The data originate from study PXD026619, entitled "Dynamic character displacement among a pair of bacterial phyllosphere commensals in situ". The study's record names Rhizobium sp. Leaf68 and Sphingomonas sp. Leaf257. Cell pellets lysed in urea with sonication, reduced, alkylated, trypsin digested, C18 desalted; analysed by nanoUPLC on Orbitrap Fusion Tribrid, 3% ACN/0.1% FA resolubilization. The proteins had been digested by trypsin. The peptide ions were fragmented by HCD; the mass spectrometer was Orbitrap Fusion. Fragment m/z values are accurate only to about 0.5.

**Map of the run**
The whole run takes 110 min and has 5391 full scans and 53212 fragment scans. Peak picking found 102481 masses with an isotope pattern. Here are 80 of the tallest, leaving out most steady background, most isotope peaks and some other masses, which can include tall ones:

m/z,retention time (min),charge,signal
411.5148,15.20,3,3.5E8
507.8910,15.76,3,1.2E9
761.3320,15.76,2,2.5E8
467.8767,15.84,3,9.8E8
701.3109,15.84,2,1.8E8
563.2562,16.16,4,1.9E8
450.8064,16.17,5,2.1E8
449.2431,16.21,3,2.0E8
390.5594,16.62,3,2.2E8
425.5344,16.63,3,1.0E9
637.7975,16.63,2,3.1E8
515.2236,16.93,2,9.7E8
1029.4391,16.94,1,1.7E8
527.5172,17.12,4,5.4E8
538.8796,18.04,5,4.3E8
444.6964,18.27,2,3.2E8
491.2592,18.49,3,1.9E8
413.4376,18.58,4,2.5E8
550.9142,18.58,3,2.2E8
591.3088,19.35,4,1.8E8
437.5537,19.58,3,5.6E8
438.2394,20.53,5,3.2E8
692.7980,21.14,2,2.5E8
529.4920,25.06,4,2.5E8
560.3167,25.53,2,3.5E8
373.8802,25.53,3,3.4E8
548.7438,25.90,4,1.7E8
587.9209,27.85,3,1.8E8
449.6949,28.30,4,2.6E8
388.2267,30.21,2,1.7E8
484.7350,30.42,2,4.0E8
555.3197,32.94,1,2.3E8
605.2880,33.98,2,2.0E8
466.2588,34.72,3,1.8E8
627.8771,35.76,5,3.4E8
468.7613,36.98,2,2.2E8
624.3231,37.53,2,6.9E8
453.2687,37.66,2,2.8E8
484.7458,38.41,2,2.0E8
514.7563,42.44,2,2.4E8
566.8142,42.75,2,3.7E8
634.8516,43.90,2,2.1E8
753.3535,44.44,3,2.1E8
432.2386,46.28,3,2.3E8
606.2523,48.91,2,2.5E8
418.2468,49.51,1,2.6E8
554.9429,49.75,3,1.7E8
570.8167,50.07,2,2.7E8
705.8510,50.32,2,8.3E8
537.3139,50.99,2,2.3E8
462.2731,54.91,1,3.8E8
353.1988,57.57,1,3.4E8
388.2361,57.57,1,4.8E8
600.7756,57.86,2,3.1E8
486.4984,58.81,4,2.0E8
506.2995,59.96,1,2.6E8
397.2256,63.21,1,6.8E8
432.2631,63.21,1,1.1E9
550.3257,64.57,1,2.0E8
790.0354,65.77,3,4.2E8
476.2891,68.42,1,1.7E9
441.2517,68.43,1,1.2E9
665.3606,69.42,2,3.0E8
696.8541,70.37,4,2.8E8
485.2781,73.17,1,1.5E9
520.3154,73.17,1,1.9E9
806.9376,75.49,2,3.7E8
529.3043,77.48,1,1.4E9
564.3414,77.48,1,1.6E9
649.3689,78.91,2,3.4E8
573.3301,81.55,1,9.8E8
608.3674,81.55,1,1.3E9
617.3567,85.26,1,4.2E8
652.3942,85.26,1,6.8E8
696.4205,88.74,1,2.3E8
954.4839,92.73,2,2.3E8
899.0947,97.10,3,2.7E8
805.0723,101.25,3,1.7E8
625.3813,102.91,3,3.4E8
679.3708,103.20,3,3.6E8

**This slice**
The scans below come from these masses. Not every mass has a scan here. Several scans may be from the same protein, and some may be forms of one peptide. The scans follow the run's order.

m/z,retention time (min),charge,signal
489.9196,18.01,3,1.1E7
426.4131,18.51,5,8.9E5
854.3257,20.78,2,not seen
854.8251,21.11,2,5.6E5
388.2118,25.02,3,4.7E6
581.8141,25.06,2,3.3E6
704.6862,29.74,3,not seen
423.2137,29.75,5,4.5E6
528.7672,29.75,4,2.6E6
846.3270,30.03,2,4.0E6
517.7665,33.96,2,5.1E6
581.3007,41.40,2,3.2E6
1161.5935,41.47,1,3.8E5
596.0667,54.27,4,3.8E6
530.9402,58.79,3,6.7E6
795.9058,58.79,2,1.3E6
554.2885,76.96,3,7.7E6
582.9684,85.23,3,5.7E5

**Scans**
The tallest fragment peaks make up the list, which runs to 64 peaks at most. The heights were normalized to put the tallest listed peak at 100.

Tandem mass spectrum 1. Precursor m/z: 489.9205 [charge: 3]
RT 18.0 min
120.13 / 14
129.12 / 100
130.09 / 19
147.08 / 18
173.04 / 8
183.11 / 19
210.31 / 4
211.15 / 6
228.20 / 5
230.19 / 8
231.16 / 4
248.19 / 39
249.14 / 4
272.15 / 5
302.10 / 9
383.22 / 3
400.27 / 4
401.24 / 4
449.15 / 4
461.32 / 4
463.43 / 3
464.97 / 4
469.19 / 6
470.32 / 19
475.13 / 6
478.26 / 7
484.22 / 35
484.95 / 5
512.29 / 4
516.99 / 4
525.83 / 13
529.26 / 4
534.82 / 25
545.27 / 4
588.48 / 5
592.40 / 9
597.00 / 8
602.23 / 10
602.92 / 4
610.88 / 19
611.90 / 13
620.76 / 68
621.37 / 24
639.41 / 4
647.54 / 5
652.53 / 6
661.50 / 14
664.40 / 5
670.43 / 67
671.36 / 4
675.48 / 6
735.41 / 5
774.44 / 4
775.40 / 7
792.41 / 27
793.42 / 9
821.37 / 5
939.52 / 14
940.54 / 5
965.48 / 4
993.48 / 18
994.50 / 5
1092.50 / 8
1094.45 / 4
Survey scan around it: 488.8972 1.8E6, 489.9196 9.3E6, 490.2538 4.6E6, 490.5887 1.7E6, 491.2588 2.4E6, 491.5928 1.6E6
Fragment matches:
- imm(F), 120.13
- y1-18, 129.12
- y1, 147.08
- b2-17, 211.15
- b2, 228.20
- y2-18, 230.19
- y2, 248.19
- b4-17, 383.22
- b4, 400.27
- y8^2+, 470.32
- y4, 478.26
- parent-18^3+, 484.22
- b5-17, 512.29
- y9-18^2+, 525.83
- b5, 529.26
- y9^2+, 534.82
- y10^2+, 592.40
- b11-18^2+ or b11-17^2+, 602.23
- b11^2+, 610.88
- y11^2+, 620.76
- b12^2+ or y12-18^2+, 661.50
- y12^2+, 670.43
- y6, 735.41
- y7-18, 774.44
- y7, 792.41
- y7 M+1, 793.42
- y8, 939.52
- y8 M+1, 940.54
Possible identities:
1. KVGDEFGTRTETK: 0.99
Source protein: Aspartyl/glutamyl-tRNA(Asn/Gln) amidotransferase subunit B (gatB, A0ABU5LRN3, Sphingomonas sanguinis)

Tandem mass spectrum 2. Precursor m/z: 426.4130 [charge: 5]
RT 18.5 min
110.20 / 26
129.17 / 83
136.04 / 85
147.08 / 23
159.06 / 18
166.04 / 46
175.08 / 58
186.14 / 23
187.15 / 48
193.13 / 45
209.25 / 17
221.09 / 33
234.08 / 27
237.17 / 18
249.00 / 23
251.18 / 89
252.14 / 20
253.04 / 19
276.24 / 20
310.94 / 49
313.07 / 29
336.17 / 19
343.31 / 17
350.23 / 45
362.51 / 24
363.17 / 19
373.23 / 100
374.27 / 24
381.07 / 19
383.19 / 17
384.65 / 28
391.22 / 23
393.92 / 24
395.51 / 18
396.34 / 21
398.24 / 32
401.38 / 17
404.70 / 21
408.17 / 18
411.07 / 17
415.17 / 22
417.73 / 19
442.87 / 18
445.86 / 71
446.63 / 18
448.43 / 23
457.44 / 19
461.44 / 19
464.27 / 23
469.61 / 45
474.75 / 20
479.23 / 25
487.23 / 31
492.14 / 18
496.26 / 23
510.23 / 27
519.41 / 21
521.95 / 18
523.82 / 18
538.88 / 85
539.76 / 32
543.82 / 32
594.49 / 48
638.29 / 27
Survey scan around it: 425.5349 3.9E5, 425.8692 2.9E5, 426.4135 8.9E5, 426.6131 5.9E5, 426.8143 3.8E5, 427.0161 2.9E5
Fragment matches:
- imm(H), 110.20
- y1, 175.08
- y3^2+, 187.15
- b2, 251.18
- y2, 276.24
- b3, 350.23
- y3, 373.23
- y3 M+1, 374.27
- y7^2+ or y11^3+, 445.86
- y12^3+, 469.61
- b4, 479.23
- y4, 510.23
- y5, 638.29
Possible identities:
1. IHVEQDAGKLM[Oxidation]HDQHPTR: 0.99
Source protein: Aspartyl/glutamyl-tRNA(Asn/Gln) amidotransferase subunit B (gatB, A0ABU5LRN3, Sphingomonas sanguinis)

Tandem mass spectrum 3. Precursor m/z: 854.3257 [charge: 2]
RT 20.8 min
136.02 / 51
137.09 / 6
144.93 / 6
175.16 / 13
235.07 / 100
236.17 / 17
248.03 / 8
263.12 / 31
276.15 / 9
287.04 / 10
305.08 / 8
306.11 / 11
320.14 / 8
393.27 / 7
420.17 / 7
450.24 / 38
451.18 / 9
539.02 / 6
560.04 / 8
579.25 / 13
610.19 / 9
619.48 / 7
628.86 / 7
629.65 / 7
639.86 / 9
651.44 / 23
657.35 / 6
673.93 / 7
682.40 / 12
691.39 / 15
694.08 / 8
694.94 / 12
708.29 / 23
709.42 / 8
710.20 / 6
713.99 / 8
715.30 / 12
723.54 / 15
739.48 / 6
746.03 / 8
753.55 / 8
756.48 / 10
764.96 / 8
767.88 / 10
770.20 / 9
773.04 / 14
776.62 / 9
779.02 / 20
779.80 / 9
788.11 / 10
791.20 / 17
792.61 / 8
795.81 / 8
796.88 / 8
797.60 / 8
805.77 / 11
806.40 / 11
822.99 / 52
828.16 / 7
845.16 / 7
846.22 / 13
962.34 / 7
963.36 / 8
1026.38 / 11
Fragment matches:
- y1, 175.16
- a2, 235.07
- b2, 263.12
- y2, 306.11
- b3, 320.14
- y3, 393.27
- y4, 450.24
- y4 M+1, 451.18
- y5, 579.25
- y11^2+, 651.44
- y12^2+, 694.94
- y6, 708.29
- y6 M+1, 709.42
- y13^2+, 723.54
- y14^2+, 773.04
- y9, 1026.38
Possible identities:
1. YVGSC[Carbamidomethyl]DGNM[Oxidation]EEGSMR: 0.99
Source protein: Aspartyl/glutamyl-tRNA(Asn/Gln) amidotransferase subunit B (gatB, A0ABU5LRN3, Sphingomonas sanguinis)

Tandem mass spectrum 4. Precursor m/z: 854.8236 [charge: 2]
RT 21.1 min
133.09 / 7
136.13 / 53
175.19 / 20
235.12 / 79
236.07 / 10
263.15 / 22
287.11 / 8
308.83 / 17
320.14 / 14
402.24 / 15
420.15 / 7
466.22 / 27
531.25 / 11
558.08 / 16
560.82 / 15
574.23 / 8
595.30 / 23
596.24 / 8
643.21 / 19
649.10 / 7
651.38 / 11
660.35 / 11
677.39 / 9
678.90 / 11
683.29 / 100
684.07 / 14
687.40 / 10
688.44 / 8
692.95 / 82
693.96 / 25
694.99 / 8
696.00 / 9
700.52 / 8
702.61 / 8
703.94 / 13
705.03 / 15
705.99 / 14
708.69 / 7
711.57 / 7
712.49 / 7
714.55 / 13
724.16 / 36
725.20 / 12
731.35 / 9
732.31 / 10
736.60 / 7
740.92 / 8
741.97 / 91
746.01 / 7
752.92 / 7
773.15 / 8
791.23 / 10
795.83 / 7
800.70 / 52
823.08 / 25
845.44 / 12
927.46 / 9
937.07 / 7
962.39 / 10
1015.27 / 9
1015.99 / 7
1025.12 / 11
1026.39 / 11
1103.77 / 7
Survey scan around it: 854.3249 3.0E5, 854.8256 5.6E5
Fragment matches:
- y1, 175.19
- a2, 235.12
- b2, 263.15
- b3, 320.14
- y4, 466.22
- y5, 595.30
- y5 M+1, 596.24
- y11^2+, 651.38
- y6, 724.16
- y6 M+1, 725.20
- parent-18^2+, 845.44
- y9, 1026.39
Possible identities:
1. YVGSC[Carbamidomethyl]DGNMEEGSM[Oxidation]R with an M+1 precursor: 0.99
Source protein: Aspartyl/glutamyl-tRNA(Asn/Gln) amidotransferase subunit B (gatB, A0ABU5LRN3, Sphingomonas sanguinis)

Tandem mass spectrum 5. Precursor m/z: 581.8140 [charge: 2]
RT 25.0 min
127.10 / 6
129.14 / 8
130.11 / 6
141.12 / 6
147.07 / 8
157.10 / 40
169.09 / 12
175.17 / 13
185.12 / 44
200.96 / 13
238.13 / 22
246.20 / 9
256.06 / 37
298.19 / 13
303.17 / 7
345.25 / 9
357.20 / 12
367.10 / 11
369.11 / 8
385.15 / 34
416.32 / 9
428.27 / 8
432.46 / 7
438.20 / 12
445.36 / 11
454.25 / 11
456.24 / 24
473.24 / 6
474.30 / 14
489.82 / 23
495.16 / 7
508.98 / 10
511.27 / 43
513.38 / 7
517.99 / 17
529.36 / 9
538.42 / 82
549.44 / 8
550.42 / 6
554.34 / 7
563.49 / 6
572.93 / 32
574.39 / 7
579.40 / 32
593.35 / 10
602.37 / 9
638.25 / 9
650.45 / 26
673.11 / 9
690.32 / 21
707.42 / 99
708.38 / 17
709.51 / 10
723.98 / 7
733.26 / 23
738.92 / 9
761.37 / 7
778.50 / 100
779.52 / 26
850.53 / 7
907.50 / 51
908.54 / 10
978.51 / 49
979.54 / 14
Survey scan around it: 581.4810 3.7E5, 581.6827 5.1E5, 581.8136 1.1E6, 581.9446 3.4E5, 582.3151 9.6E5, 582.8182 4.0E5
Fragment matches:
- y1-18, 129.14
- y1, 147.07
- a2, 157.10
- b2, 185.12
- b3-18, 238.13
- b3, 256.06
- y2, 303.17
- a4, 357.20
- b4-18, 367.10
- b4, 385.15
- y3, 416.32
- a5, 428.27
- b5-18, 438.20
- y8^2+, 454.25
- b5, 456.24
- y9^2+, 489.82
- b6-18, 495.16
- b10^2+, 508.98
- b6, 513.38
- y10^2+, 538.42
- parent-18^2+, 572.93
- y4, 579.40
- y5, 650.45
- y6, 707.42
- y6 M+1, 708.38
- y7-17, 761.37
- y7, 778.50
- y7 M+1, 779.52
- y8, 907.50
- y8 M+1, 908.54
- y9, 978.51
- y9 M+1, 979.54
Possible identities:
1. SPAEAGAYLRK: 0.99
Source protein: Aspartyl/glutamyl-tRNA(Asn/Gln) amidotransferase subunit B (gatB, A0ABU5LRN3, Sphingomonas sanguinis)

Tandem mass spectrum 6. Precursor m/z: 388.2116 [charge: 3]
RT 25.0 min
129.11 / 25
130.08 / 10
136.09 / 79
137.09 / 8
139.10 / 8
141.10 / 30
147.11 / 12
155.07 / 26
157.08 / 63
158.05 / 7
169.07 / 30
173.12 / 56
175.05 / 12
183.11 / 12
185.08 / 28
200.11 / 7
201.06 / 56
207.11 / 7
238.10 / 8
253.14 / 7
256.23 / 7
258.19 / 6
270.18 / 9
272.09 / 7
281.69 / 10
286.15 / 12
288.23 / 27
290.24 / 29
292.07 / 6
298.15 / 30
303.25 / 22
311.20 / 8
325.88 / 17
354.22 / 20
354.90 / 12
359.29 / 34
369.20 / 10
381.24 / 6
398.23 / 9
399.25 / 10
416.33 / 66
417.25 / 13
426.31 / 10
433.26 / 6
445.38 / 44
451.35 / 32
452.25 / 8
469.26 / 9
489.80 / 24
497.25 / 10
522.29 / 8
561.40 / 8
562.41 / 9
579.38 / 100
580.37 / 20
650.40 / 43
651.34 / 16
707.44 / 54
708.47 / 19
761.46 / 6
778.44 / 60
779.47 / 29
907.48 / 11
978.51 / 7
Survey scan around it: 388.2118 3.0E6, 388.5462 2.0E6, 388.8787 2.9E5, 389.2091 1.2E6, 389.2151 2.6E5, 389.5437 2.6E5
The same neutral mass as scan 5, in a different charge state and at about the same time. The peaks in common include that scan's y3, y4, y5, y6, y7, y8, y9 and y9^2+.
Fragment matches:
- y1-18, 129.11
- imm(Y), 136.09
- y1, 147.11
- a2, 157.08
- b2, 185.08
- b3-18, 238.10
- b3, 256.23
- y2-17, 286.15
- y4^2+, 290.24
- y2, 303.25
- y5^2+, 325.88
- y6^2+, 354.22
- y10^3+, 359.29
- y3-18, 398.23
- y3-17, 399.25
- y3, 416.33
- y3 M+1, 417.25
- y9^2+, 489.80
- y4-18, 561.40
- y4, 579.38
- y4 M+1, 580.37
- y5, 650.40
- y5 M+1, 651.34
- y6, 707.44
- y6 M+1, 708.47
- y7-17, 761.46
- y7, 778.44
- y7 M+1, 779.47
- y8, 907.48
- y9, 978.51
Possible identities:
1. SPAEAGAYLRK: 0.99
Source protein: Aspartyl/glutamyl-tRNA(Asn/Gln) amidotransferase subunit B (gatB, A0ABU5LRN3, Sphingomonas sanguinis)

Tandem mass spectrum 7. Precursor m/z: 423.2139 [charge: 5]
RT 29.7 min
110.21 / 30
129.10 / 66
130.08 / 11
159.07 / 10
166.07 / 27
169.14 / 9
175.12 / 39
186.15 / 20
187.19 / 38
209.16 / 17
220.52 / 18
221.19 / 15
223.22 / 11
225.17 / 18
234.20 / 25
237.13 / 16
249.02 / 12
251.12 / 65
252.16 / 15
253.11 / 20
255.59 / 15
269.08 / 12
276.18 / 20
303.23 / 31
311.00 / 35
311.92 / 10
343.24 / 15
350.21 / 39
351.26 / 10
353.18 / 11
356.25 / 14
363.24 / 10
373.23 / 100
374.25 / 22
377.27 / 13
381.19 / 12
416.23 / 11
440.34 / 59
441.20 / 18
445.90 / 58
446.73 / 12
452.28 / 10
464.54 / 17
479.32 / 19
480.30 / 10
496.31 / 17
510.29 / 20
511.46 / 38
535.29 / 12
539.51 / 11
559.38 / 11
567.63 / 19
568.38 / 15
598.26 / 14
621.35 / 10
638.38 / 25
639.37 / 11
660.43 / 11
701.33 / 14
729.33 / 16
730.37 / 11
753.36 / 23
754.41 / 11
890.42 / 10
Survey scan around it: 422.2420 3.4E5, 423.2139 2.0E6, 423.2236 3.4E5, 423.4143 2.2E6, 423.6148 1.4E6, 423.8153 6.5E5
Relative to scan 2, the neutral mass is about 16.00 Da lighter. Recurring here: that scan's b3, b4, y1, y2, y3, y3^2+, y4 and y5.
Fragment matches:
- imm(H), 110.21
- y1, 175.12
- y3^2+, 187.19
- a2, 223.22
- b2, 251.12
- y2, 276.18
- b3, 350.21
- b3 M+1, 351.26
- y3-17, 356.25
- y3, 373.23
- y3 M+1, 374.25
- y6^2+, 377.27
- y7^2+, 445.90
- b4, 479.32
- y4, 510.29
- y8^2+, 511.46
- y5-17 or y16^3+, 621.35
- y5, 638.38
- y5 M+1, 639.37
- y11^2+, 660.43
- y6, 753.36
- y6 M+1, 754.41
- y7, 890.42
Possible identities:
1. IHVEQDAGKLMHDQHPTR: 0.99
Source protein: Aspartyl/glutamyl-tRNA(Asn/Gln) amidotransferase subunit B (gatB, A0ABU5LRN3, Sphingomonas sanguinis)

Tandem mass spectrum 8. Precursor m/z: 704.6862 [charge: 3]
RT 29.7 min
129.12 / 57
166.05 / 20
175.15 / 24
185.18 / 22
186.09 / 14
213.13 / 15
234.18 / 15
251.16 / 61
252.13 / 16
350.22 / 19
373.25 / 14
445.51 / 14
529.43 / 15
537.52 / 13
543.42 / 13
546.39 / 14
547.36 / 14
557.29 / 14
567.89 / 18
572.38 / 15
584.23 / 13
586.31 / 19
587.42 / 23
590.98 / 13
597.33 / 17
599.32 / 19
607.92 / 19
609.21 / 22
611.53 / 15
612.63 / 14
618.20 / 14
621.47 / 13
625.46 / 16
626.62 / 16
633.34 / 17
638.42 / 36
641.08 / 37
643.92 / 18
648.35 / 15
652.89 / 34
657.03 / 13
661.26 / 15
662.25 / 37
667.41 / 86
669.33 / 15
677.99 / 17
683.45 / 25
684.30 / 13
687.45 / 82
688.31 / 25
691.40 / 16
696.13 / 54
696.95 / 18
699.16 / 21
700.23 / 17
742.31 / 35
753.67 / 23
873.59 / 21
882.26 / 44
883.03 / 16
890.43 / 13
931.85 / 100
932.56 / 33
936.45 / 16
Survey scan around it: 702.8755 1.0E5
The same neutral mass as scan 7, at another charge and at about the same time. The peaks in common include that scan's b2, b3, y1, y3, y5 and y7.
Fragment matches:
- y1, 175.15
- b2, 251.16
- b3, 350.22
- y3, 373.25
- b10-18^2+, 537.52
- b10^2+, 546.39
- y9^2+, 567.89
- y5, 638.42
- y17^3+, 667.41
- y12^2+, 696.13
- y13^2+, 753.67
- y15^2+, 882.26
- y7, 890.43
- y16^2+, 931.85
Possible identities:
1. IHVEQDAGKLMHDQHPTR: 0.99
Source protein: Aspartyl/glutamyl-tRNA(Asn/Gln) amidotransferase subunit B (gatB, A0ABU5LRN3, Sphingomonas sanguinis)

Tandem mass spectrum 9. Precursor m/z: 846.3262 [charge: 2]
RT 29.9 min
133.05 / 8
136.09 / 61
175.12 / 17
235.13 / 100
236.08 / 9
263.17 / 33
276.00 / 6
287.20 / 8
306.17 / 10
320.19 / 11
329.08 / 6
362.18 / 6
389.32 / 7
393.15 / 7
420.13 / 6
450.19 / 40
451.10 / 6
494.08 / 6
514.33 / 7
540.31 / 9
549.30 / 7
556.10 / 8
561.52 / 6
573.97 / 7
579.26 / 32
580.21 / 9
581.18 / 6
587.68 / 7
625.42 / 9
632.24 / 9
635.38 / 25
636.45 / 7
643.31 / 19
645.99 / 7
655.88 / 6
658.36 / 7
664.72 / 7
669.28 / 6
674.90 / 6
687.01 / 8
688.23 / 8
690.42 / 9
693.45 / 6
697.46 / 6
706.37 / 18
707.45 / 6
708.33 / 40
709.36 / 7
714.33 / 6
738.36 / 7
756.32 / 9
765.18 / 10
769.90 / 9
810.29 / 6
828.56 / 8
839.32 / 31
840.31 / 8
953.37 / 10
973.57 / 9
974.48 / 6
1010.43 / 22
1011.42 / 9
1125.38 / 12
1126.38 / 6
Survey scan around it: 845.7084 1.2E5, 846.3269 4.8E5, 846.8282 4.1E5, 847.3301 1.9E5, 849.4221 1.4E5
Against scan 3, the neutral mass is about 16.00 Da lighter. Shared peaks include that scan's b2, b3, y1, y2, y3, y4, y5 and y6. Shifted by that mass, divided by the ion's charge: scan 3's y9 to 1010.43, y11^2+ to 643.31, y12^2+ to 687.01.
Fragment matches:
- y1, 175.12
- a2, 235.13
- b2, 263.17
- y2, 306.17
- b3, 320.19
- b4-18, 389.32
- y3, 393.15
- y7^2+, 420.13
- y4, 450.19
- y4 M+1, 451.10
- b5-18, 549.30
- y5, 579.26
- y5 M+1, 580.21
- y11^2+, 643.31
- y12^2+, 687.01
- y13-18^2+, 706.37
- y6, 708.33
- y6 M+1, 709.36
- y7, 839.32
- y7 M+1, 840.31
- y8, 953.37
- y9, 1010.43
- y9 M+1, 1011.42
- y10, 1125.38
- y10 M+1, 1126.38
Possible identities:
1. YVGSC[Carbamidomethyl]DGNMEEGSMR: 0.99
Source protein: Aspartyl/glutamyl-tRNA(Asn/Gln) amidotransferase subunit B (gatB, A0ABU5LRN3, Sphingomonas sanguinis)

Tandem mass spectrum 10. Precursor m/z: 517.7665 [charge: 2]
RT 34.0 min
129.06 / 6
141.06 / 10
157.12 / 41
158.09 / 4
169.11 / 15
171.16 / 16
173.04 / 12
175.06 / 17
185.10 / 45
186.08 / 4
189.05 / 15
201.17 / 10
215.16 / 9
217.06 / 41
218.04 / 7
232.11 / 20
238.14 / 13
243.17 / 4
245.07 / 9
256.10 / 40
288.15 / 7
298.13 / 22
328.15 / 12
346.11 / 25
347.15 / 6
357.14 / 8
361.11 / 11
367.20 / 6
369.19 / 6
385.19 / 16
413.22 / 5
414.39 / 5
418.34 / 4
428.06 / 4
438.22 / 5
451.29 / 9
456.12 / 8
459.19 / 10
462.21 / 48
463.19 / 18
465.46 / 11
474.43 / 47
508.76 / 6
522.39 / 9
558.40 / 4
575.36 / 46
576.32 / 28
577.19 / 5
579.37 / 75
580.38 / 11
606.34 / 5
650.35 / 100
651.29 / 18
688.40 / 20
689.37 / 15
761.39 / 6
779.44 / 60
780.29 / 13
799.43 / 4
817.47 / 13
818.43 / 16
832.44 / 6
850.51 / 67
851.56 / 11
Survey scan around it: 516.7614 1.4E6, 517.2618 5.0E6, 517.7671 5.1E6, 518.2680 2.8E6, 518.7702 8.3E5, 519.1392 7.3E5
Compared with scan 6, this peptide measures about 128.09 Da lighter. The peaks in common include scan 6's b2 and b3. Moved by the same mass: scan 6's y2 to 175.06 (y1 here), y3 to 288.15 (y2 here), y4 to 451.29 (y3 here), y5 to 522.39 (y4 here), y6 to 579.37 (y5 here).
Fragment matches:
- a2, 157.12
- y1, 175.06
- b2, 185.10
- b3-18, 238.14
- b3, 256.10
- y2, 288.15
- a4, 357.14
- b4-18, 367.20
- b4, 385.19
- b5-18, 438.22
- y3, 451.29
- b5, 456.12
- y9^2+, 474.43
- parent-18^2+, 508.76
- y4, 522.39
- y5, 579.37
- y5 M+1, 580.38
- y6, 650.35
- y6 M+1, 651.29
- y7-18, 761.39
- y7, 779.44
- y7 M+1, 780.29
- y8, 850.51
- y8 M+1, 851.56
Possible identities:
1. SPAEAGAYLR: 0.99
Source protein: Aspartyl/glutamyl-tRNA(Asn/Gln) amidotransferase subunit B (gatB, A0ABU5LRN3, Sphingomonas sanguinis)

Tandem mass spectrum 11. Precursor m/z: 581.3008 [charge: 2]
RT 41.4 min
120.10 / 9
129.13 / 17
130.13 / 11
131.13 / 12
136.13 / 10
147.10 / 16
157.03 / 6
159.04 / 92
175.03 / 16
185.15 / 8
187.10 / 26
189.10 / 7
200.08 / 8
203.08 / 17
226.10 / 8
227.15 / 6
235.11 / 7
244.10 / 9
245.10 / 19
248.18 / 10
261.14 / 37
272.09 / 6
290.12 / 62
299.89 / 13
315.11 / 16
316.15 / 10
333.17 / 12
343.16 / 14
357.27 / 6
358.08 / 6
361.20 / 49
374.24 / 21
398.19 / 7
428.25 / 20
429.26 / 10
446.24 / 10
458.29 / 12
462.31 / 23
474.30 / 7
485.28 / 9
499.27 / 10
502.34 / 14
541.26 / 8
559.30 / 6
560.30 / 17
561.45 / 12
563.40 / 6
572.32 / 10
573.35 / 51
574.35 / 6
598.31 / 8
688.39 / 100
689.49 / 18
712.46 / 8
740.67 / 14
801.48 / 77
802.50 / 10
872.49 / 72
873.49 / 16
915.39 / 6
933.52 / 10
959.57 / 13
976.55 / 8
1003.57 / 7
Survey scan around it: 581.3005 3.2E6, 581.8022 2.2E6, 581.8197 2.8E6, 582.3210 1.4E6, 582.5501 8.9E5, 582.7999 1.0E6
Fragment matches:
- y1-18, 129.13
- a2, 131.13
- y1, 147.10
- b2, 159.04
- y2-17, 244.10
- y2, 261.14
- b3-18, 272.09
- b3, 290.12
- a4, 333.17
- b4-18, 343.16
- y3-17, 357.27
- b4, 361.20
- y3, 374.24
- a5, 446.24
- b5, 474.30
- y4-17, 485.28
- y4, 502.34
- parent-18^2+, 572.32
- y5, 573.35
- y5 M+1, 574.35
- y6, 688.39
- y6 M+1, 689.49
- y7, 801.48
- y7 M+1, 802.50
- y8, 872.49
- y8 M+1, 873.49
- y9, 1003.57
Possible identities:
1. TGMAIDAQINK: 0.99
Source protein: Aspartyl/glutamyl-tRNA(Asn/Gln) amidotransferase subunit B (gatB, A0ABU5LRN3, Sphingomonas sanguinis)

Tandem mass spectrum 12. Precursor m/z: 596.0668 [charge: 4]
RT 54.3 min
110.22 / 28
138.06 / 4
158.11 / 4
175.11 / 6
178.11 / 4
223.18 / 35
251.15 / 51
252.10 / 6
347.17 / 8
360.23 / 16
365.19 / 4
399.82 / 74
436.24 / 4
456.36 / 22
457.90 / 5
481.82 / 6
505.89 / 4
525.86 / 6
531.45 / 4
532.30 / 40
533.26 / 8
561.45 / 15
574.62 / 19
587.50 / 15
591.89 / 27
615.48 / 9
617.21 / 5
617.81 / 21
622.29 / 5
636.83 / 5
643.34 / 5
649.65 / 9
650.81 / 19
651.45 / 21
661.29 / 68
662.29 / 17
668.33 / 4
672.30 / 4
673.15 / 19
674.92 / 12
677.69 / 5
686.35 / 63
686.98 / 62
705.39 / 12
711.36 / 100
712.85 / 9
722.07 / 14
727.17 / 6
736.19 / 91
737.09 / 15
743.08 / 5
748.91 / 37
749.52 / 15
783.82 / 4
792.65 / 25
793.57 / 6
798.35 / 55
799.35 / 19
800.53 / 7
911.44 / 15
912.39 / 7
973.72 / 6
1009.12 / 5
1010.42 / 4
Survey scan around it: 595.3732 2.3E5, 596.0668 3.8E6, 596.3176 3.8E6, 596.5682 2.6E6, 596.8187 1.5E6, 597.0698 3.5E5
Fragment matches: -
Possible identities: unassigned

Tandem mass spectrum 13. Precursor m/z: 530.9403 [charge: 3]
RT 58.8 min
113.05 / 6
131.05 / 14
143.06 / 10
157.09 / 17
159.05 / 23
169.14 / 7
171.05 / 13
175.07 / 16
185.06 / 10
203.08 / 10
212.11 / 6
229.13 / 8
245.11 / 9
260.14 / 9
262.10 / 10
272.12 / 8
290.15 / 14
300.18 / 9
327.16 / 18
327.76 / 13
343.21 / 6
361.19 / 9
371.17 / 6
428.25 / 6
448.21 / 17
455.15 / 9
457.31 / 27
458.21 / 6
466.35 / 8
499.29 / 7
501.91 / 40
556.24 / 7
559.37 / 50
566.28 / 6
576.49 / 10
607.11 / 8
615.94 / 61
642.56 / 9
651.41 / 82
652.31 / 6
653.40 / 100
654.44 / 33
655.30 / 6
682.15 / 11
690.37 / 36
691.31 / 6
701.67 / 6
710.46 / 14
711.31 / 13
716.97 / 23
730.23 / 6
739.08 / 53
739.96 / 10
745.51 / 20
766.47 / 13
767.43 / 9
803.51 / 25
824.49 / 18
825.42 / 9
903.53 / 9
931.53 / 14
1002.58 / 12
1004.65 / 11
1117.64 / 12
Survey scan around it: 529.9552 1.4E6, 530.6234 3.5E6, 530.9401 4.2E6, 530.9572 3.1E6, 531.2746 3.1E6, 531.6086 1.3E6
Relative to scan 11, the neutral mass is about 429.21 Da heavier. Recurring here: scan 11's b3 and b4. Moved by the same mass: that scan's y2 to 690.37 (y5 here), y3 to 803.51 (y6 here), y4 to 931.53 (y7 here), y5 to 1002.58 (y8 here), y6 to 1117.64 (y9 here).
Fragment matches:
- a2, 131.05
- y1-18, 157.09
- y1, 175.07
- y2-17, 245.11
- y2 or a3, 262.10
- b3-18, 272.12
- b3, 290.15
- b4-18, 343.21
- b4, 361.19
- y3, 448.21
- y7^2+, 466.35
- b10-18^2+, 499.29
- y8^2+, 501.91
- y9^2+, 559.37
- y10^2+, 615.94
- y11^2+, 651.41
- y5, 690.37
- y5 M+1, 691.31
- y12^2+, 716.97
- y13^2+, 745.51
- y6, 803.51
- y7, 931.53
- y8, 1002.58
- y9, 1117.64
Possible identities:
1. TGMAIDAQINKWSR: 0.99
Source protein: Aspartyl/glutamyl-tRNA(Asn/Gln) amidotransferase subunit B (gatB, A0ABU5LRN3, Sphingomonas sanguinis)

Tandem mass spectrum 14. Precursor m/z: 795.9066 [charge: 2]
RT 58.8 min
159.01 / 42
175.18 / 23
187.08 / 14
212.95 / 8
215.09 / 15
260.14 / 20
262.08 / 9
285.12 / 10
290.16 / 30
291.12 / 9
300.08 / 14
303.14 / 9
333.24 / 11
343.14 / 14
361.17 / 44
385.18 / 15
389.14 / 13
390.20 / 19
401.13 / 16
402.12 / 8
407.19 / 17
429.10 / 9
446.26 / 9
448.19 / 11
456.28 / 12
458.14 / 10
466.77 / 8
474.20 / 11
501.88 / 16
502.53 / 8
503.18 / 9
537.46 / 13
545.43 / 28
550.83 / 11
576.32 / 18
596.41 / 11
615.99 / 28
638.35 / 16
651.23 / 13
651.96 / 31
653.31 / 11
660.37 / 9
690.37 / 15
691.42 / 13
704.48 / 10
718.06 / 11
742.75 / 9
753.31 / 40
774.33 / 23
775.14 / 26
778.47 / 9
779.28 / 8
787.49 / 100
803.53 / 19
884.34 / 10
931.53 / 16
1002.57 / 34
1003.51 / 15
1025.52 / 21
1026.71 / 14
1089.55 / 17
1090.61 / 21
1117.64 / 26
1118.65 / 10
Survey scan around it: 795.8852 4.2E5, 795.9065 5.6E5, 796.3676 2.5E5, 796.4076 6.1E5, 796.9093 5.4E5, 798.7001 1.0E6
The same neutral mass as scan 13, in a different charge state and at about the same time. Shared peaks include scan 13's y3, y5, y6, y7, y8, y8^2+, y9 and y10^2+.
Fragment matches:
- y1, 175.18
- y2 or a3, 262.08
- b3, 290.16
- a4, 333.24
- b4-18, 343.14
- b4, 361.17
- a5, 446.26
- y3, 448.19
- b5-18, 456.28
- b5, 474.20
- y8^2+, 501.88
- y4, 576.32
- y10^2+, 615.99
- b7, 660.37
- y5, 690.37
- y6, 803.53
- y7, 931.53
- y8, 1002.57
- y8 M+1, 1003.51
- y9, 1117.64
- y9 M+1, 1118.65
Possible identities:
1. TGMAIDAQINKWSR: 0.99
Source protein: Aspartyl/glutamyl-tRNA(Asn/Gln) amidotransferase subunit B (gatB, A0ABU5LRN3, Sphingomonas sanguinis)

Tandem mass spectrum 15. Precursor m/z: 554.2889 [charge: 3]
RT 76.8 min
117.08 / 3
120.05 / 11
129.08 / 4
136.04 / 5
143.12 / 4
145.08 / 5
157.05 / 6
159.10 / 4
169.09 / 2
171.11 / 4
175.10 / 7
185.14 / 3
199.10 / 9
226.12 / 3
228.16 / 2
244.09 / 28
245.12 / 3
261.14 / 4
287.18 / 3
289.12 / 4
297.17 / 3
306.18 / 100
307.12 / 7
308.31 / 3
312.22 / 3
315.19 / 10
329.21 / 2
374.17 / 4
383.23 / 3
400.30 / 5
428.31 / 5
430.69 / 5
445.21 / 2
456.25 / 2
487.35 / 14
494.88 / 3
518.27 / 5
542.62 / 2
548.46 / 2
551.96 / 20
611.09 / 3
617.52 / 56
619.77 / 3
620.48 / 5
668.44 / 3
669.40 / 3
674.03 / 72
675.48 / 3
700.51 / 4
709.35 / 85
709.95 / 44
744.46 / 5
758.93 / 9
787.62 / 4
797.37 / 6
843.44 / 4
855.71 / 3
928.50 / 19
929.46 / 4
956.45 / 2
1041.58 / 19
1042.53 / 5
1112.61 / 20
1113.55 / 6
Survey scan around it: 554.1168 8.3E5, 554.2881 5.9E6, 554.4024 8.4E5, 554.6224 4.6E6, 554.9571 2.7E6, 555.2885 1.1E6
Fragment matches:
- a2, 117.08
- b2, 145.08
- y1, 175.10
- b3-18, 226.12
- b3, 244.09
- y2-17, 289.12
- b4-18, 297.17
- y2, 306.18
- b4, 315.19
- a5, 400.30
- b5, 428.31
- y7^2+, 430.69
- y8^2+, 487.35
- y4, 518.27
- y9^2+, 551.96
- y10^2+, 617.52
- y11^2+, 674.03
- y12^2+, 709.35
- y13^2+, 758.93
- y14^2+, 787.62
- y7-17, 843.44
Possible identities:
1. SGVALMEIVSRPDMR: 0.99
Source protein: Aspartyl/glutamyl-tRNA(Asn/Gln) amidotransferase subunit B (gatB, A0ABU5LRN3, Sphingomonas sanguinis)

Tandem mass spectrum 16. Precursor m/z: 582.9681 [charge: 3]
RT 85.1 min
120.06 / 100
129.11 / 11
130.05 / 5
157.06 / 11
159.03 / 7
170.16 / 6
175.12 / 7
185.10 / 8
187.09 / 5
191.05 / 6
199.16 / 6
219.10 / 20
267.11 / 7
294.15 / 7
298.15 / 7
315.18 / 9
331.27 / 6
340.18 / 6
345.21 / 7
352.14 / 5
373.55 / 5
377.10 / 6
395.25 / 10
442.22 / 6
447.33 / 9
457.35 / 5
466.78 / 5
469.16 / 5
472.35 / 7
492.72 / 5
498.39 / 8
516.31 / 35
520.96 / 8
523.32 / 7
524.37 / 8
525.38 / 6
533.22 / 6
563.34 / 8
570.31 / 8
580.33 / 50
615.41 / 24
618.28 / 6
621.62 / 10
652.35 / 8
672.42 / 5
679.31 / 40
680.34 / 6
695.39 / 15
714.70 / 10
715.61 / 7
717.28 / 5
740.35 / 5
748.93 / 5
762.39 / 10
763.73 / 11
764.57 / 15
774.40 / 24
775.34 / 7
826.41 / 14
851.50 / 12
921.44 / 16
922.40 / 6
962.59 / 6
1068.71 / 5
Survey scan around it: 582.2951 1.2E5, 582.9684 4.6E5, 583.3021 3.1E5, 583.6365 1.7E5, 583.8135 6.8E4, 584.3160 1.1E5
Fragment matches:
- imm(F), 120.06
- y2, 294.15
- y6^2+, 340.18
- y3-18, 377.10
- y3, 395.25
- b5, 457.35
- y4, 523.32
- y5-17, 563.34
- b6, 570.31
- y5, 580.33
- y6, 679.31
- y6 M+1, 680.34
- b7, 717.28
- b8, 774.40
- b8 M+1, 775.34
- y7, 826.41
- b9, 921.44
- b9 M+1, 922.40
Possible identities:
1. AGKEALFGFFVGQTM[Oxidation]K: 0.99
Source protein: a variant or close relative of Aspartyl/glutamyl-tRNA(Asn/Gln) amidotransferase subunit B (gatB, A0ABU5LRN3, Sphingomonas sanguinis)

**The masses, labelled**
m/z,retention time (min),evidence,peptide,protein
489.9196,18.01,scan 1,KVGDEFGTRTETK,gatB
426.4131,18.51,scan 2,IHVEQDAGKLM[Oxidation]HDQHPTR,gatB
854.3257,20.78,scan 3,YVGSC[Carbamidomethyl]DGNM[Oxidation]EEGSMR,gatB
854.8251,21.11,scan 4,YVGSC[Carbamidomethyl]DGNMEEGSM[Oxidation]R with an M+1 precursor,gatB
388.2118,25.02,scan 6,SPAEAGAYLRK,gatB
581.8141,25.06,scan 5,SPAEAGAYLRK,gatB
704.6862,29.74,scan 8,IHVEQDAGKLMHDQHPTR,gatB
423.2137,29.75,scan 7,IHVEQDAGKLMHDQHPTR,gatB
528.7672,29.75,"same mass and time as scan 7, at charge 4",IHVEQDAGKLMHDQHPTR,gatB
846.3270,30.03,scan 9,YVGSC[Carbamidomethyl]DGNMEEGSMR,gatB
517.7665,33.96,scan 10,SPAEAGAYLR,gatB
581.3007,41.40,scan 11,TGMAIDAQINK,gatB
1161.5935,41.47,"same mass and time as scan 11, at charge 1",TGMAIDAQINK,gatB
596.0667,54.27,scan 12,unassigned,-
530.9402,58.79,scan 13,TGMAIDAQINKWSR,gatB
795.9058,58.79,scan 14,TGMAIDAQINKWSR,gatB
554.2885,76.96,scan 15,SGVALMEIVSRPDMR,gatB
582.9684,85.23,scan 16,AGKEALFGFFVGQTM[Oxidation]K,a variant or close relative of gatB

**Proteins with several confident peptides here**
- Scans 1, 2, 3, 4, 5, 6, 7, 8, 9, 10, 11, 13, 14, 15 and 16: 9 peptides of Aspartyl/glutamyl-tRNA(Asn/Gln) amidotransferase subunit B (gatB, A0ABU5LRN3, Sphingomonas sanguinis) or of its close relatives.